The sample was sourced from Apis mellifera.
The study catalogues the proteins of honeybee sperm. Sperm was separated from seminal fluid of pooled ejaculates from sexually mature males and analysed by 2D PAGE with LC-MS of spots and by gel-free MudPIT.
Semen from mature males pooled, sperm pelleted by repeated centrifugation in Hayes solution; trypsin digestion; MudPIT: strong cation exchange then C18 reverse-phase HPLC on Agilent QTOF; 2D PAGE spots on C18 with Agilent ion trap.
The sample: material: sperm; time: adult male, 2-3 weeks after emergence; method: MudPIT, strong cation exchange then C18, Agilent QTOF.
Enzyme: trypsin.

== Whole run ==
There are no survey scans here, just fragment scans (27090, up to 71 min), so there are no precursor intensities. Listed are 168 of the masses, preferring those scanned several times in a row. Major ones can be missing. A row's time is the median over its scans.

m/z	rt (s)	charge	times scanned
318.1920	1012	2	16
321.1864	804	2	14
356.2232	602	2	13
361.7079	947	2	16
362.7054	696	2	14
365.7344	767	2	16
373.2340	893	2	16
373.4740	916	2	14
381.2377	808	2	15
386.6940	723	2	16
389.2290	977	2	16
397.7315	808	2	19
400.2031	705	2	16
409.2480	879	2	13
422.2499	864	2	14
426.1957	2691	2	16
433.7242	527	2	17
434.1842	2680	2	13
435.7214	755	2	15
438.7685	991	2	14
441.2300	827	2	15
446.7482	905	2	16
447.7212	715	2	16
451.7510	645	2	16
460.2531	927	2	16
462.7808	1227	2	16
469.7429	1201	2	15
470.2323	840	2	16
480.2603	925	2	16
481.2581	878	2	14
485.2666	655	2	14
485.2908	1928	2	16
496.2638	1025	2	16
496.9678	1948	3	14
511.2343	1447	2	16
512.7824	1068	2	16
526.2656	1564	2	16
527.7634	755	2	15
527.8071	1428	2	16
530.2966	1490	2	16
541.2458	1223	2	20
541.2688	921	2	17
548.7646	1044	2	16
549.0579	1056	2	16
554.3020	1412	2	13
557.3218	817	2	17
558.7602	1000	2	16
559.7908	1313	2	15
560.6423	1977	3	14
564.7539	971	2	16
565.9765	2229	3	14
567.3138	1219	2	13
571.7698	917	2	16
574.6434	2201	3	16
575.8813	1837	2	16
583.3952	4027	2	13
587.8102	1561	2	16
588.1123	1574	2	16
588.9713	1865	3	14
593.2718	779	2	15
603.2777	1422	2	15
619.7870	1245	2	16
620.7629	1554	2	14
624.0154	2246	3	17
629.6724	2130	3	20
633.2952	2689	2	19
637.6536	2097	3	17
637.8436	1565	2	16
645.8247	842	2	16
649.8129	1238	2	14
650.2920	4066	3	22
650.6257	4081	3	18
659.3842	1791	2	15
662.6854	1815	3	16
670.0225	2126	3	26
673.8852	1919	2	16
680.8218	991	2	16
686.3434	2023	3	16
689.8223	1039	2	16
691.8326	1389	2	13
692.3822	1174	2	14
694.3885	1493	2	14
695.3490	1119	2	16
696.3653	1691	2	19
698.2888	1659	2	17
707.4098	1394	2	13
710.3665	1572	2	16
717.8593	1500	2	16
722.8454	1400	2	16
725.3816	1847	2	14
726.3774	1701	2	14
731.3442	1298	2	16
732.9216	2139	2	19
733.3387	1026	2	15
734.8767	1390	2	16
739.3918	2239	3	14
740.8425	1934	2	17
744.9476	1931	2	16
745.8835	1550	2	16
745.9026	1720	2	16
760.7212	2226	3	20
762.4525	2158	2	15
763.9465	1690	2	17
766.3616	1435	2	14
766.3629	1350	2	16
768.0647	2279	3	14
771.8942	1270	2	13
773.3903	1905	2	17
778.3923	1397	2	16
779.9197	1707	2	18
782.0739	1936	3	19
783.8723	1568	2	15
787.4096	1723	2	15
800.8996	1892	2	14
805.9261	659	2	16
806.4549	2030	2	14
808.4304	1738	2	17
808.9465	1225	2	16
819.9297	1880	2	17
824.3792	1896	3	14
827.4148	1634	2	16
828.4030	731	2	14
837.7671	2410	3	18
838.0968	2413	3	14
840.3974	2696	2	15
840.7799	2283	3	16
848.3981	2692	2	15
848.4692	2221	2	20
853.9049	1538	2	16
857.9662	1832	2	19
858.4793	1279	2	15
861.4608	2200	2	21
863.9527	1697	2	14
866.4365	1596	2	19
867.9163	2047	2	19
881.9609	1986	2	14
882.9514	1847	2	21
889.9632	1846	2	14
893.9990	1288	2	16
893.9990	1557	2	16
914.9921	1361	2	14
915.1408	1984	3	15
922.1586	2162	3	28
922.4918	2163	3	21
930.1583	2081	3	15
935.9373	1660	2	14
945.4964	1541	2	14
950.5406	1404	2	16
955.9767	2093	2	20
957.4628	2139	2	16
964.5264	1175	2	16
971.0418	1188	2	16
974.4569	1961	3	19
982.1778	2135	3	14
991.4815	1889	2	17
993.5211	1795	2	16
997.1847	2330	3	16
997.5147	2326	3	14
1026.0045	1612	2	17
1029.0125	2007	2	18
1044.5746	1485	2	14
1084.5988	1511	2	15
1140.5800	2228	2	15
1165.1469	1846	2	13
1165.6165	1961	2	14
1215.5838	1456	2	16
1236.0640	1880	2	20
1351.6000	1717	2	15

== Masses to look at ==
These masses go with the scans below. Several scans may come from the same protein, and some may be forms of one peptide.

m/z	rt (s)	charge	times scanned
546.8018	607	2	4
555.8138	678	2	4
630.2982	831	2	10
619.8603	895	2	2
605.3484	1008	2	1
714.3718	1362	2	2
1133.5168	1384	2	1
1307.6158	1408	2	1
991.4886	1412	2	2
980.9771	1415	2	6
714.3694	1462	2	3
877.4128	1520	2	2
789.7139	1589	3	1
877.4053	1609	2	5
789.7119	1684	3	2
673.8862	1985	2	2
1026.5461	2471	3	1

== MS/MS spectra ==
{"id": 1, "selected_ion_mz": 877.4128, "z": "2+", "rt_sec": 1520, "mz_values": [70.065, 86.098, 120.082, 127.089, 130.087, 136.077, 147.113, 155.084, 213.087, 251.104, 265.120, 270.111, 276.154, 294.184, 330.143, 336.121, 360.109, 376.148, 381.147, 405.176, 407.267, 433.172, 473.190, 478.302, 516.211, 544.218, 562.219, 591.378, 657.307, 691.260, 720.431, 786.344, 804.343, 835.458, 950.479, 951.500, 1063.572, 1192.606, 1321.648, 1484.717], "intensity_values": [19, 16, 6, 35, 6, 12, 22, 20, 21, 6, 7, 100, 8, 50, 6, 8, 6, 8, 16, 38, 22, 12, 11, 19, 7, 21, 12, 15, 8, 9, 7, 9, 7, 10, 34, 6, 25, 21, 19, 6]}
Fragment ions: 147.113 y1+, 294.184 y2+, 407.267 y3+, 478.302 y4+, 591.378 y5+, 720.431 y6+, 835.458 y7+, 950.479 y8+, 1063.572 y9+, 1192.606 y10+, 1321.648 y11+, 1484.717 y12+, 155.084 b2+, 270.111 b3+, 433.172 b4+, 562.219 b5+, 691.260 b6+, 804.343 b7+, 130.087 y1-NH3+, 786.344 b7-H2O+, 127.089 a2+, 405.176 a4+, 213.087 PD internal, 360.109 DDE internal, 376.148 PDY internal, 473.190 EIDD internal, 70.065 immonium P, 86.098 immonium L/I, 120.082 immonium F, 136.077 immonium Y
Best candidate: GPDYEEIDDELAIFK 0.99

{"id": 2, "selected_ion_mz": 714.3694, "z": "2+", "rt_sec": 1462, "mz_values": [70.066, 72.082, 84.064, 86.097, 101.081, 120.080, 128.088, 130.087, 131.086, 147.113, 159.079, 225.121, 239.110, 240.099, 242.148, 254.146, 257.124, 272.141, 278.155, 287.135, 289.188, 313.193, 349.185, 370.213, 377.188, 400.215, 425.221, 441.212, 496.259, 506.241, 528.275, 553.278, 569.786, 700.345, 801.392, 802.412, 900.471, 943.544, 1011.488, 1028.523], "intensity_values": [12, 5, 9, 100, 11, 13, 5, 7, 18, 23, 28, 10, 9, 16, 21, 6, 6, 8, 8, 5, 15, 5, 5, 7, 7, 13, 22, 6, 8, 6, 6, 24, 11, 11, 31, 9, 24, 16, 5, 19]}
Fragment ions: 147.113 y1+, 278.155 y2+, 425.221 y3+, 496.259 y4+, 553.278 y5+, 700.345 y6+, 801.392 y7+, 900.471 y8+, 1028.523 y9+, 159.079 b2+, 400.215 b4+, 528.275 b5+, 130.087 y1-NH3+, 1011.488 y9-NH3+, 506.241 y9-NH3++, 569.786 y10-H2O++, 254.146 b3-H2O+, 242.148 LQ internal, 257.124 QQ internal, 370.213 LQQ internal, 72.082 immonium V, 86.097 immonium L/I, 120.080 immonium F
Best candidate: SALQQVTFGAFMK 0.99

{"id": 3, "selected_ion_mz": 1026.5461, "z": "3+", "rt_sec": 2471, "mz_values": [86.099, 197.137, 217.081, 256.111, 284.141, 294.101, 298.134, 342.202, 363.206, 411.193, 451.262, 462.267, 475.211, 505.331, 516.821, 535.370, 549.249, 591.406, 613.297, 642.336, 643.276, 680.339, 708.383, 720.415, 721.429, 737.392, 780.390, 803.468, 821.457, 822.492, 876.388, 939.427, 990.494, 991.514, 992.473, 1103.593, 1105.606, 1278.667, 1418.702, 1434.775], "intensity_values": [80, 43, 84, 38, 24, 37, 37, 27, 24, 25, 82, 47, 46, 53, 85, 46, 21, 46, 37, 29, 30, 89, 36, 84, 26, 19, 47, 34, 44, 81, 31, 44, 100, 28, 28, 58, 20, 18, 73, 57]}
Fragment ions: 462.267 y4+, 990.494 y9+, 1103.593 y10+, 1418.702 y13+, 720.415 b7+, 821.457 b8+, 876.388 y8-NH3+, 803.468 b8-H2O+, 342.202 IID internal, 86.099 immonium L/I, 721.429 b7+ M+1, 991.514 y9+ M+1
Best candidate: EIGPPLLTPLSEDAIIDSIIPWGTSLSSR 0.60 / other 0.40

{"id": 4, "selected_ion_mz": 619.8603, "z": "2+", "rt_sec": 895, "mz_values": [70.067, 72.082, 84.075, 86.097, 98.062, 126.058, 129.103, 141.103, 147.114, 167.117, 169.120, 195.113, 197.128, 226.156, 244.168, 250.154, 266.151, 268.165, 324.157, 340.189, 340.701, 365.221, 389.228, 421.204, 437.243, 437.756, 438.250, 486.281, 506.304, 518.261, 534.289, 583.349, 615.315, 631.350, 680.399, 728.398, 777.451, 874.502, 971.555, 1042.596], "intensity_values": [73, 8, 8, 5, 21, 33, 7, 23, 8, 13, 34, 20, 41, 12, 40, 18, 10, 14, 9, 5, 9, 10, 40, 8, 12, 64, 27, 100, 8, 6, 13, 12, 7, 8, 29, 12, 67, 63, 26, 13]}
Fragment ions: 147.114 y1+, 244.168 y2+, 583.349 y5+, 680.399 y6+, 340.701 y6++, 777.451 y7+, 389.228 y7++, 874.502 y8+, 437.756 y8++, 971.555 y9+, 1042.596 y10+, 197.128 b2+, 268.165 b3+, 365.221 b4+, 129.103 y1-H2O+, 226.156 y2-H2O+, 250.154 b3-H2O+, 167.117 PP-CO internal, 195.113 PP internal, 266.151 PAP internal, 324.157 PPE internal, 340.189 PEL internal, 421.204 PPPE internal, 437.243 PPEL internal, 518.261 PPPPE internal, 534.289 PPPEL internal, 615.315 PPPPPE internal, 631.350 PPPPEL internal, 70.067 immonium P, 72.082 immonium V, 86.097 immonium L/I, 438.250 y8++ M+1
Best candidate: VPAPPPPPELPK 0.99

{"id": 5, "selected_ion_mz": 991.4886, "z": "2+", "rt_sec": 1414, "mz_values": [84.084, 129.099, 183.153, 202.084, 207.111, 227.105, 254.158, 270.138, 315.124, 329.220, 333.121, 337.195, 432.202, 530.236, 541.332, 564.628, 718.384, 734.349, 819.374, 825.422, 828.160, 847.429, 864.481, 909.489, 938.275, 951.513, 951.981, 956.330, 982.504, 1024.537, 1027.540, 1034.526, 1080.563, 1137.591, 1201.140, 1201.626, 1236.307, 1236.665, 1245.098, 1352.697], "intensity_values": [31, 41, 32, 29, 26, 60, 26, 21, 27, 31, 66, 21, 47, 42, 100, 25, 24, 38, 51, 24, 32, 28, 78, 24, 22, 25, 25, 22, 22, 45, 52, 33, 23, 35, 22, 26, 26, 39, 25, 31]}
Fragment ions: 909.489 y8+, 1024.537 y9+, 1137.591 y10+, 1236.665 y11+, 718.384 y13++, 825.422 y15++, 202.084 b2+, 333.121 b3+, 432.202 b4+, 1201.626 b11+, 129.099 y1-H2O+, 315.124 b3-H2O+, 982.504 precursor-H2O++
Best candidate: SNMVDQAVLDKLETGFSK 0.90

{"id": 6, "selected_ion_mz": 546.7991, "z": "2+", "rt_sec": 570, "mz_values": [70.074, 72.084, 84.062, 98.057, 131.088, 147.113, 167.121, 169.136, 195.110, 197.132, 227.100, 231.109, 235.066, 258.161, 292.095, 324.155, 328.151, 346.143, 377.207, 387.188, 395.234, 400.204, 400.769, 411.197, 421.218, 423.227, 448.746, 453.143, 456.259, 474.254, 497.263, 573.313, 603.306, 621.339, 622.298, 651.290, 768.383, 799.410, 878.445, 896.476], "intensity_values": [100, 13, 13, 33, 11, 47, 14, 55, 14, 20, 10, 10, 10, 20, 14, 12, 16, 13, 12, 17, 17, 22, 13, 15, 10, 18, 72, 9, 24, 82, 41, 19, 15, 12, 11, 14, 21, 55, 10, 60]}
Fragment ions: 147.113 y1+, 377.207 y3+, 474.254 y4+, 573.313 y5+, 799.410 y7+, 400.204 y7++, 896.476 y8+, 448.746 y8++, 497.263 y9++, 197.132 b2+, 456.259 y4-H2O+, 878.445 y8-H2O+, 169.136 a2+, 167.121 PP-CO internal, 195.110 PP internal, 227.100 PE internal, 324.155 PPE internal, 328.151 PTE internal, 423.227 PPEV internal
Best candidate: VPPPEVPTEK 0.99

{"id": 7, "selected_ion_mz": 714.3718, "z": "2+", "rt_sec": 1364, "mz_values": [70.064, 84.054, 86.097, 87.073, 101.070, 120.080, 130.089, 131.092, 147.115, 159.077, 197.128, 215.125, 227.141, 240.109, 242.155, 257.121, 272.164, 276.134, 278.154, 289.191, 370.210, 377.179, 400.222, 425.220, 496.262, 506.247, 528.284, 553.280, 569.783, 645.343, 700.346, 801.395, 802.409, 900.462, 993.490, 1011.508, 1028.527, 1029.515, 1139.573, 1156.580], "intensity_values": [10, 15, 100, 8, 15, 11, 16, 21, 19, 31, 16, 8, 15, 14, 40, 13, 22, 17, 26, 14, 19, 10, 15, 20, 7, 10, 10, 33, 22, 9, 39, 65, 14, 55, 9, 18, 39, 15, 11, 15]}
The same precursor as scan 2, but 2 min earlier. Shared peaks include scan 2's y2+, y3+, y4+, y5+, y6+, y7+, y8+ and y9+.
Fragment ions: 147.115 y1+, 278.154 y2+, 425.220 y3+, 496.262 y4+, 553.280 y5+, 700.346 y6+, 801.395 y7+, 900.462 y8+, 1028.527 y9+, 1156.580 y10+, 159.077 b2+, 272.164 b3+, 400.222 b4+, 528.284 b5+, 130.089 y1-NH3+, 1011.508 y9-NH3+, 506.247 y9-NH3++, 1139.573 y10-NH3+, 569.783 y10-H2O++, 242.155 LQ internal, 257.121 QQ internal, 276.134 FGA internal, 370.210 LQQ internal, 377.179 TFGA internal, 86.097 immonium L/I, 101.070 immonium Q, 120.080 immonium F, 802.409 y7+ M+1, 1029.515 y9+ M+1
Best candidate: SALQQVTFGAFMK 0.99

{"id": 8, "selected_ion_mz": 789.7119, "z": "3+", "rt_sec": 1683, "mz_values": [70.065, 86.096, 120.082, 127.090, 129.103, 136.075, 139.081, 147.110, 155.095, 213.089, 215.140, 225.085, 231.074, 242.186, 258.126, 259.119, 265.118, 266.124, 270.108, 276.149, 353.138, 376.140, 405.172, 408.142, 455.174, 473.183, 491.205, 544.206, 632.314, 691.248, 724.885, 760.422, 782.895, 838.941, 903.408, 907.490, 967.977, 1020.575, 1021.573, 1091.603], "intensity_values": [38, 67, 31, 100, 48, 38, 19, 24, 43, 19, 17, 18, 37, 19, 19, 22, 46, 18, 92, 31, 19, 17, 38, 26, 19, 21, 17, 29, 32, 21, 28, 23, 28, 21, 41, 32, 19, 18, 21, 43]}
Against scan 1, the neutral mass is about 613.30 Da heavier. Shared peaks include that scan's b3+, b6+ and y1+. Shifted by that mass: that scan's y2+ to 907.490 (y7+ here), y3+ to 1020.575 (y8+ here), y4+ to 1091.603 (y9+ here).
Fragment ions: 147.110 y1+, 276.149 y2+, 632.314 y5+, 760.422 y6+, 907.490 y7+, 1020.575 y8+, 1091.603 y9+, 724.885 y12++, 838.941 y14++, 967.977 y16++, 270.108 b3+, 691.248 b6+, 129.103 y1-H2O+, 259.119 y2-NH3+, 544.206 b5-H2O+, 127.090 a2+, 213.089 PD internal, 408.142 DYE internal, 473.183 EIDD internal, 70.065 immonium P, 86.096 immonium L/I, 120.082 immonium F, 136.075 immonium Y, 1021.573 y8+ M+1
Best candidate: GPDYEEIDDELAIFKEQVEK 0.99

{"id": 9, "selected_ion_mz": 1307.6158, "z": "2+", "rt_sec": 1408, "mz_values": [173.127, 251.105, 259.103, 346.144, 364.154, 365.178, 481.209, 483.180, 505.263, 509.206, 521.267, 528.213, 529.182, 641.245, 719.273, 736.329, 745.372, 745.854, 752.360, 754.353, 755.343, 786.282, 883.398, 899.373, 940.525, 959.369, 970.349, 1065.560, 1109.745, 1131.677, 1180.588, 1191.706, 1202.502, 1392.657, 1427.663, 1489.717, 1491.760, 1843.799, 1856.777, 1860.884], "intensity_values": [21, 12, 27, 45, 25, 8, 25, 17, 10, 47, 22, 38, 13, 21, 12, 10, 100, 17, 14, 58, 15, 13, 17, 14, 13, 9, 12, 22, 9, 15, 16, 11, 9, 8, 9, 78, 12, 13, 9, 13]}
Fragment ions: 1065.560 y9+, 1180.588 y10+, 1392.657 y12+, 1489.717 y13+, 745.372 y13++, 1860.884 y16+, 364.154 b3+, 641.245 b5+, 754.353 b6+, 883.398 b7+, 1843.799 y16-NH3+, 259.103 b2-H2O+, 346.144 b3-H2O+, 509.206 b4-H2O+, 736.329 b6-H2O+, 251.105 YS internal, 528.213 YSYN internal
Best candidate: [+42.0106]-AYSYNIEEIPPDDVPTVEHDIR 0.90

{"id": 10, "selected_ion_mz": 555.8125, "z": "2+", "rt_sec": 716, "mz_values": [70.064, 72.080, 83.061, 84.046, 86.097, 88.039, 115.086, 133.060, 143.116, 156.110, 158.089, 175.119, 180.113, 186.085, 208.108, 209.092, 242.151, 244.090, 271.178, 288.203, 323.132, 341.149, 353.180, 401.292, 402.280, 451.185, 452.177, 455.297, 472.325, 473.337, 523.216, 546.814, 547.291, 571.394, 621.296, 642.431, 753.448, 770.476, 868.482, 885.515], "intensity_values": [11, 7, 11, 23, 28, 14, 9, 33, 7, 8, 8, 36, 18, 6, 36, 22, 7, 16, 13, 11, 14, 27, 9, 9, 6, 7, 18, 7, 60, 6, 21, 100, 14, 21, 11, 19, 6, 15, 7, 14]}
Fragment ions: 175.119 y1+, 288.203 y2+, 401.292 y3+, 472.325 y4+, 571.394 y5+, 642.431 y6+, 885.515 y8+, 341.149 b3+, 271.178 y2-NH3+, 455.297 y4-NH3+, 868.482 y8-NH3+, 208.108 b2-H2O+, 209.092 b2-NH3+, 323.132 b3-H2O+, 452.177 b4-NH3+, 523.216 b5-NH3+, 621.296 b6-H2O+, 546.814 precursor-H2O++, 242.151 AVA internal, 244.090 DQ internal, 70.064 immonium P, 72.080 immonium V, 84.046 immonium Q-NH3, 86.097 immonium L/I, 88.039 immonium D
Best candidate: QPDQAVALIR 0.99

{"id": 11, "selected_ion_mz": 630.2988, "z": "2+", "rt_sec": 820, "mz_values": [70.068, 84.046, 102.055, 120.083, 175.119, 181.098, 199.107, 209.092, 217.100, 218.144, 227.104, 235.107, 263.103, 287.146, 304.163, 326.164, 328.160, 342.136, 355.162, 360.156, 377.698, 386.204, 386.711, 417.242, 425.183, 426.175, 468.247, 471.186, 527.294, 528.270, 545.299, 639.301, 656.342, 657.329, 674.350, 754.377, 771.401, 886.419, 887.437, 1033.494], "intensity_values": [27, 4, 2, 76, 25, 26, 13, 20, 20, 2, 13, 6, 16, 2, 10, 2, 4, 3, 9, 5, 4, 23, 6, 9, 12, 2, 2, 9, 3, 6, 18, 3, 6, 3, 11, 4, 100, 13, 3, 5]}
Fragment ions: 175.119 y1+, 84.046 a1+, 70.068 immonium P
Best candidate: [-17.0265]-QMMDKGPTRGR 0.60 / other 0.40

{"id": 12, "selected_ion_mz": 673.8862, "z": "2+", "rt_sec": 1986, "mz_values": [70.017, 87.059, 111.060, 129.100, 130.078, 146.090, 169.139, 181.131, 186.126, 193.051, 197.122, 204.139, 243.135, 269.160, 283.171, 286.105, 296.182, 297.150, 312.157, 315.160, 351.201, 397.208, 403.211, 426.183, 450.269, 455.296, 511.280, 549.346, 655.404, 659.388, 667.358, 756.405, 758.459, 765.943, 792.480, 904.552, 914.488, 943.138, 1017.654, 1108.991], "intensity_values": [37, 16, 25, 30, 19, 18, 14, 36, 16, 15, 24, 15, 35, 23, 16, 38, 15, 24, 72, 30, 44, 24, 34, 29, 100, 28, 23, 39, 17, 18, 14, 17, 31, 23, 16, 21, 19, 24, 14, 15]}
Fragment ions: none made
Best candidate: unassigned

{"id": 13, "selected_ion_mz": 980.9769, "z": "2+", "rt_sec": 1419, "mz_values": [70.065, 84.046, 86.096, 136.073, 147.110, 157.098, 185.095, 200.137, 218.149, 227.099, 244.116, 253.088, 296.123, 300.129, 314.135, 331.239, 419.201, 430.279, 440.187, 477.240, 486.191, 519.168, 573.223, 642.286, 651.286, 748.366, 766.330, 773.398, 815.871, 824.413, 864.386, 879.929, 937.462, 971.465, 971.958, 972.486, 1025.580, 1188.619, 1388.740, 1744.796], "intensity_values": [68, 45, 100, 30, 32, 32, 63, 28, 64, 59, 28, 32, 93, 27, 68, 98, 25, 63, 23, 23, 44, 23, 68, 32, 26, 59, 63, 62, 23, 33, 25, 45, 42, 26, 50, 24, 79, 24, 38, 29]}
Fragment ions: 147.110 y1+, 218.149 y2+, 331.239 y3+, 1025.580 y9+, 1188.619 y10+, 1388.740 y12+, 824.413 y15++, 937.462 y17++, 185.095 b2+, 314.135 b3+, 573.223 b6+, 651.286 b12++, 766.330 b14++, 815.871 b15++, 200.137 y2-H2O+, 879.929 y16-H2O++, 296.123 b3-H2O+, 440.187 b5-H2O+, 642.286 b12-H2O++, 157.098 a2+, 971.958 precursor-H2O++, 972.486 precursor-NH3++, 227.099 PE internal, 253.088 DH internal, 70.065 immonium P, 84.046 immonium E-H2O, 86.096 immonium L/I
Best candidate: SPESGDSLYDHLTEVLAK 0.99

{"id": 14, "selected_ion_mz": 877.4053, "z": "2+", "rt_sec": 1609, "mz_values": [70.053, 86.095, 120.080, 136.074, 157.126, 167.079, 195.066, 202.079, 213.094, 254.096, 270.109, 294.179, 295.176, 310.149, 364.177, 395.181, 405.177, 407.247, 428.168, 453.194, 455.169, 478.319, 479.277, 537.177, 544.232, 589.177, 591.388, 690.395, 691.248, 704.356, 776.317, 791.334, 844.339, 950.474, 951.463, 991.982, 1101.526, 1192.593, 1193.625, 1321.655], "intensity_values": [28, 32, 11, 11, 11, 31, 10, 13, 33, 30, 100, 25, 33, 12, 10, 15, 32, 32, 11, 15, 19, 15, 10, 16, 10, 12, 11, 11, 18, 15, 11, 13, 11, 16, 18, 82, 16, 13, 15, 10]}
The same precursor as scan 1. Shared peaks include that scan's b3+, b6+, y2+, y5+, y8+, y10+ and y11+.
Fragment ions: 294.179 y2+, 478.319 y4+, 591.388 y5+, 950.474 y8+, 1192.593 y10+, 1321.655 y11+, 270.109 b3+, 691.248 b6+, 537.177 DYEE internal, 86.095 immonium L/I, 120.080 immonium F, 136.074 immonium Y, 951.463 y8+ M+1
Best candidate: GPDYEEIDDELAIFK 0.99

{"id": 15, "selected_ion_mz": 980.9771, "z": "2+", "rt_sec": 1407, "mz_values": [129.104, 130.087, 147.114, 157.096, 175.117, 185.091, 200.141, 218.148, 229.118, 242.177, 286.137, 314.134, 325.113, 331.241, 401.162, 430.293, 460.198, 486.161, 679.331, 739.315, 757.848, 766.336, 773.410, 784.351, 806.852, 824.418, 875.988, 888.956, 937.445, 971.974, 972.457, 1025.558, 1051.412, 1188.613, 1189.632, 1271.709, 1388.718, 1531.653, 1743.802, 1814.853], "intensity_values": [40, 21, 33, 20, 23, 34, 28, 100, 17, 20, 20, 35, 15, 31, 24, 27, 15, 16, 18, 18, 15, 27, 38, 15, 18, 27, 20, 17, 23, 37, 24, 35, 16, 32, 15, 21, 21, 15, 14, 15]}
The same precursor as scan 13 and at about the same time. Recurring here: that scan's y1+, y2+, y3+, y9+, y10+, y12+, y15++ and y17++.
Fragment ions: 147.114 y1+, 218.148 y2+, 331.241 y3+, 430.293 y4+, 1025.558 y9+, 1188.613 y10+, 1388.718 y12+, 824.418 y15++, 888.956 y16++, 937.445 y17++, 185.091 b2+, 314.134 b3+, 401.162 b4+, 1051.412 b10+, 1531.653 b14+, 766.336 b14++, 1743.802 b16+, 1814.853 b17+, 129.104 y1-H2O+, 130.087 y1-NH3+, 200.141 y2-H2O+, 806.852 b15-H2O++, 157.096 a2+, 286.137 a3+, 971.974 precursor-H2O++, 972.457 precursor-NH3++, 229.118 EV internal, 1189.632 y10+ M+1
Best candidate: SPESGDSLYDHLTEVLAK 0.99

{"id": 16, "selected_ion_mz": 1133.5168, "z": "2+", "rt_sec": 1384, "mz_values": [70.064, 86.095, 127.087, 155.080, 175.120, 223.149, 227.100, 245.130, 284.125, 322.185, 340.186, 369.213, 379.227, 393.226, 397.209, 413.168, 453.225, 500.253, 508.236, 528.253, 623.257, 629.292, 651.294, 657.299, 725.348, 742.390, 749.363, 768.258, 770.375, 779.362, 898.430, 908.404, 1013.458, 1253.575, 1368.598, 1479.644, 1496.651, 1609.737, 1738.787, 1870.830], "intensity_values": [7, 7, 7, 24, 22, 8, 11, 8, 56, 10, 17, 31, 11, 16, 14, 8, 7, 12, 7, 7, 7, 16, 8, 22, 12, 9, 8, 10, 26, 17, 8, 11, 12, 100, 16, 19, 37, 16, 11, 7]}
Fragment ions: 175.120 y1+, 322.185 y2+, 393.226 y3+, 651.294 y5+, 779.362 y6+, 908.404 y7+, 1253.575 y10+, 1368.598 y11+, 1496.651 y12+, 1609.737 y13+, 1738.787 y14+, 155.080 b2+, 284.125 b3+, 397.209 b4+, 528.253 b5+, 657.299 b6+, 770.375 b7+, 898.430 b8+, 1013.458 b9+, 1479.644 y12-NH3+, 127.087 a2+, 369.213 a4+, 500.253 a5+, 629.292 a6+, 227.100 PE internal, 245.130 IM internal, 340.186 PEI internal, 70.064 immonium P, 86.095 immonium L/I
Best candidate: GPEIMEIQDPTFEQEEAFR 0.99

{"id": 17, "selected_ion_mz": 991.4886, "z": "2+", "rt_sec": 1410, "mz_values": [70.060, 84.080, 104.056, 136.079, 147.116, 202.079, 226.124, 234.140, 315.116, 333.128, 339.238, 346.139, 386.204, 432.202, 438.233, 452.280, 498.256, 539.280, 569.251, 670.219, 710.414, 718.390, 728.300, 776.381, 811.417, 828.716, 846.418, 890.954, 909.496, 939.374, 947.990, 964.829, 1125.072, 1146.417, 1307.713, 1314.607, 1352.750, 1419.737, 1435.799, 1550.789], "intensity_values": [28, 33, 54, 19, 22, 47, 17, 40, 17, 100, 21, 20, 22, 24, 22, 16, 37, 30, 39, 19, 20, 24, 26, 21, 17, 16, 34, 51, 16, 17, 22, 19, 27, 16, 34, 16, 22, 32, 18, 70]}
Same precursor as scan 5 and at about the same time. Recurring here: that scan's b2+, b3+, b4+, y8+ and y13++.
Fragment ions: 147.116 y1+, 234.140 y2+, 438.233 y4+, 539.280 y5+, 909.496 y8+, 1307.713 y12+, 1435.799 y13+, 718.390 y13++, 1550.789 y14+, 890.954 y16++, 947.990 y17++, 202.079 b2+, 333.128 b3+, 432.202 b4+, 315.116 b3-H2O+, 728.300 b7-H2O+, 346.139 MVD internal, 84.080 immonium K-NH3
Best candidate: SNMVDQAVLDKLETGFSK 0.90

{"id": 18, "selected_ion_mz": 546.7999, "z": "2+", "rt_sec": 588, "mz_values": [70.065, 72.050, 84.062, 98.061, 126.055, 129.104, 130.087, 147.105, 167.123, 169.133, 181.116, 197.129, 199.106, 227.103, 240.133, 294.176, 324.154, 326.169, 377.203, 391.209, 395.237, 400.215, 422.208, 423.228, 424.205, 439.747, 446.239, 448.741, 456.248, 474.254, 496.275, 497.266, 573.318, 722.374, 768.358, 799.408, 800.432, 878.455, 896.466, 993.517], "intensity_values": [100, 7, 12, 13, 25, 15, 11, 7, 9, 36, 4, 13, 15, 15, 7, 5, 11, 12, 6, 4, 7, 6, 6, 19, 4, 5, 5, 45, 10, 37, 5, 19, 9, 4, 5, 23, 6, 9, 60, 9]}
Same precursor as scan 6 and at about the same time. Recurring here: scan 6's y3+, y4+, y5+, y7+, y7++, y8+, y8++ and y9++.
Fragment ions: 377.203 y3+, 474.254 y4+, 573.318 y5+, 799.408 y7+, 400.215 y7++, 896.466 y8+, 448.741 y8++, 993.517 y9+, 497.266 y9++, 197.129 b2+, 294.176 b3+, 129.104 y1-H2O+, 130.087 y1-NH3+, 456.248 y4-H2O+, 391.209 y7-H2O++, 878.455 y8-H2O+, 439.747 y8-H2O++, 169.133 a2+, 199.106 PT internal, 227.103 PE internal, 324.154 PPE internal, 326.169 PEV internal, 423.228 PPEV internal, 70.065 immonium P
Best candidate: VPPPEVPTEK 0.99

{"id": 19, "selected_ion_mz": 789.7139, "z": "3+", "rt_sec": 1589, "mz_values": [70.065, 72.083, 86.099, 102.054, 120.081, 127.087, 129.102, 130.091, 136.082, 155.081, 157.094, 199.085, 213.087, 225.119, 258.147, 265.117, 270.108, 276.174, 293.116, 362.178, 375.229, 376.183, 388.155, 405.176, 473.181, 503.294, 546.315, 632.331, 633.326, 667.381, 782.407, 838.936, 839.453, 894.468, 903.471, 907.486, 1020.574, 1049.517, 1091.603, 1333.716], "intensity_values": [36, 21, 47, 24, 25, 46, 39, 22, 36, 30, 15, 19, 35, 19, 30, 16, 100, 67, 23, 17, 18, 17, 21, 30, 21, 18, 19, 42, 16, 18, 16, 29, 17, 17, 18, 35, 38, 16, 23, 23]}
Same precursor as scan 8, but 2 min earlier. Shared peaks include scan 8's b3+, y7+, y8+, y9+ and y14++.
Fragment ions: 375.229 y3+, 503.294 y4+, 632.331 y5+, 907.486 y7+, 1020.574 y8+, 1091.603 y9+, 546.315 y9++, 1333.716 y11+, 667.381 y11++, 782.407 y13++, 838.936 y14++, 903.471 y15++, 1049.517 y17++, 155.081 b2+, 270.108 b3+, 129.102 y1-H2O+, 130.091 y1-NH3+, 258.147 y2-H2O+, 894.468 y15-H2O++, 127.087 a2+, 213.087 PD internal, 265.117 YE-CO internal, 276.174 FK internal, 293.116 YE internal, 70.065 immonium P, 72.083 immonium V, 102.054 immonium E, 120.081 immonium F, 633.326 y5+ M+1
Best candidate: GPDYEEIDDELAIFKEQVEK 0.99

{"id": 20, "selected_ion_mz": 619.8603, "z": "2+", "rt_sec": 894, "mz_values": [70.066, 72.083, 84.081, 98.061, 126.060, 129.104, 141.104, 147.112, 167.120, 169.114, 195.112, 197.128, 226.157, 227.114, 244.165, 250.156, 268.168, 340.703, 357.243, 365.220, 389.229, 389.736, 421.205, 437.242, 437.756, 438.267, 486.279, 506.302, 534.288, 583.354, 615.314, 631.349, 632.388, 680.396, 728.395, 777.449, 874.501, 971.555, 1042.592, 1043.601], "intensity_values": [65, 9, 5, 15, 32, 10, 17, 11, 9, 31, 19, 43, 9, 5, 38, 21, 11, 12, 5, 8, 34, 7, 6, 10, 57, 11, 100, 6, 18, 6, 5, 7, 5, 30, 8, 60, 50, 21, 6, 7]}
The same precursor as scan 4 and at about the same time. Shared peaks include that scan's y6+, y6++, y7+, y7++, y8+, y8++, y9+ and y10+.
Fragment ions: 147.112 y1+, 244.165 y2+, 357.243 y3+, 583.354 y5+, 680.396 y6+, 340.703 y6++, 777.449 y7+, 389.229 y7++, 874.501 y8+, 437.756 y8++, 971.555 y9+, 1042.592 y10+, 197.128 b2+, 268.168 b3+, 365.220 b4+, 129.104 y1-H2O+, 226.157 y2-H2O+, 250.156 b3-H2O+, 167.120 PP-CO internal, 195.112 PP internal, 421.205 PPPE internal, 437.242 PPEL internal, 534.288 PPPEL internal, 615.314 PPPPPE internal, 631.349 PPPPEL internal, 70.066 immonium P, 72.083 immonium V, 84.081 immonium K-NH3, 389.736 y7++ M+1, 1043.601 y10+ M+1
Best candidate: VPAPPPPPELPK 0.99

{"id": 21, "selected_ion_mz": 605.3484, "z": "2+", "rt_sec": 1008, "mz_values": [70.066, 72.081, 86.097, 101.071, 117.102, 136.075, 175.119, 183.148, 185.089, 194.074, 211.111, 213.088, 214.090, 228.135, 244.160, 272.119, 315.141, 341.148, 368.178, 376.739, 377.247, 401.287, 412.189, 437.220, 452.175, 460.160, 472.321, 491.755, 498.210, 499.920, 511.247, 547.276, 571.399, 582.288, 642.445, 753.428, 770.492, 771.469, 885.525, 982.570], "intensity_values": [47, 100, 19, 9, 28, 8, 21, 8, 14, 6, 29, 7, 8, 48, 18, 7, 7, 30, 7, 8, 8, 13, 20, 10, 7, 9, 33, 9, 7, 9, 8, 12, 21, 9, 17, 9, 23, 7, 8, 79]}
Compared with scan 10, this peptide measures about 99.07 Da heavier. The peaks in common include that scan's y1+, y3+, y4+, y5+, y6+ and y8+.
Fragment ions: 175.119 y1+, 401.287 y3+, 472.321 y4+, 571.399 y5+, 642.445 y6+, 770.492 y7+, 885.525 y8+, 982.570 y9+, 228.135 b2+, 377.247 y7-NH3++, 211.111 b2-NH3+, 185.089 PD-CO internal, 213.088 PD internal, 341.148 QPD internal, 412.189 PDQA internal, 511.247 PDQAV internal, 582.288 PDQAVA internal, 70.066 immonium P, 72.081 immonium V, 86.097 immonium L/I, 101.071 immonium Q
Best candidate: VQPDQAVALIR 0.99

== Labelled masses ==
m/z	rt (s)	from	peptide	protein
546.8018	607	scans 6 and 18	VPPPEVPTEK	Radial spoke head protein 6 homolog A isoform X1 (A0A7M7LR06)
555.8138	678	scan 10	QPDQAVALIR	Radial spoke head protein 6 homolog A isoform X1 (A0A7M7LR06)
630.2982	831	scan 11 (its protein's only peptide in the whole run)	[-17.0265]-QMMDKGPTRGR (uncertain)	Protein fem-1 homolog CG6966 isoform X1 (A0A7M7R3I3), if the peptide is right (rests on one peptide)
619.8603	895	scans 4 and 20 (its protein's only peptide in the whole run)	VPAPPPPPELPK	Arginine-glutamic acid dipeptide repeats protein-like (A0A7M7IEG4) (rests on one peptide)
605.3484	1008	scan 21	VQPDQAVALIR	Radial spoke head protein 6 homolog A isoform X1 (A0A7M7LR06)
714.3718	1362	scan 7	SALQQVTFGAFMK	Facilitated trehalose transporter Tret1 isoform X2 (A0A7M7LMX7)
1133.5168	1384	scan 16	GPEIMEIQDPTFEQEEAFR	Radial spoke head protein 6 homolog A isoform X1 (A0A7M7LR06)
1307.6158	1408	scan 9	[+42.0106]-AYSYNIEEIPPDDVPTVEHDIR	Radial spoke head protein 6 homolog A isoform X1 (A0A7M7LR06)
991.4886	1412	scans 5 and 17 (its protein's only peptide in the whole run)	SNMVDQAVLDKLETGFSK	arginine kinase (A0A7M7GQF0) (rests on one peptide)
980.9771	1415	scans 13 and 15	SPESGDSLYDHLTEVLAK	Radial spoke head protein 6 homolog A isoform X1 (A0A7M7LR06)
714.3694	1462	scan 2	SALQQVTFGAFMK	Facilitated trehalose transporter Tret1 isoform X2 (A0A7M7LMX7)
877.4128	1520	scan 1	GPDYEEIDDELAIFK	Facilitated trehalose transporter Tret1 isoform X2 (A0A7M7LMX7)
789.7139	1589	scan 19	GPDYEEIDDELAIFKEQVEK	Facilitated trehalose transporter Tret1 isoform X2 (A0A7M7LMX7)
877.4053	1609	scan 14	GPDYEEIDDELAIFK	Facilitated trehalose transporter Tret1 isoform X2 (A0A7M7LMX7)
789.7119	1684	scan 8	GPDYEEIDDELAIFKEQVEK	Facilitated trehalose transporter Tret1 isoform X2 (A0A7M7LMX7)
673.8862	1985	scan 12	not assigned	-
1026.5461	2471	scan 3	EIGPPLLTPLSEDAIIDSIIPWGTSLSSR (uncertain)	Radial spoke head protein 6 homolog A isoform X1 (A0A7M7LR06), if the peptide is right

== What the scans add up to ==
- Scans 1, 2, 7, 8, 14 and 19: 3 peptides of Facilitated trehalose transporter Tret1 isoform X2 (551957, A0A7M7LMX7). These scans cover residues 215-247 of its 462 residues.
- Scans 6, 9, 10, 13, 15, 16, 18 and 21: 6 peptides of Radial spoke head protein 6 homolog A isoform X1 (551802, A0A7M7LR06). These scans cover residues 2-23, 33-50, 264-273, 471-481 and 528-546 of its 577 residues. Scan 3 may belong here too.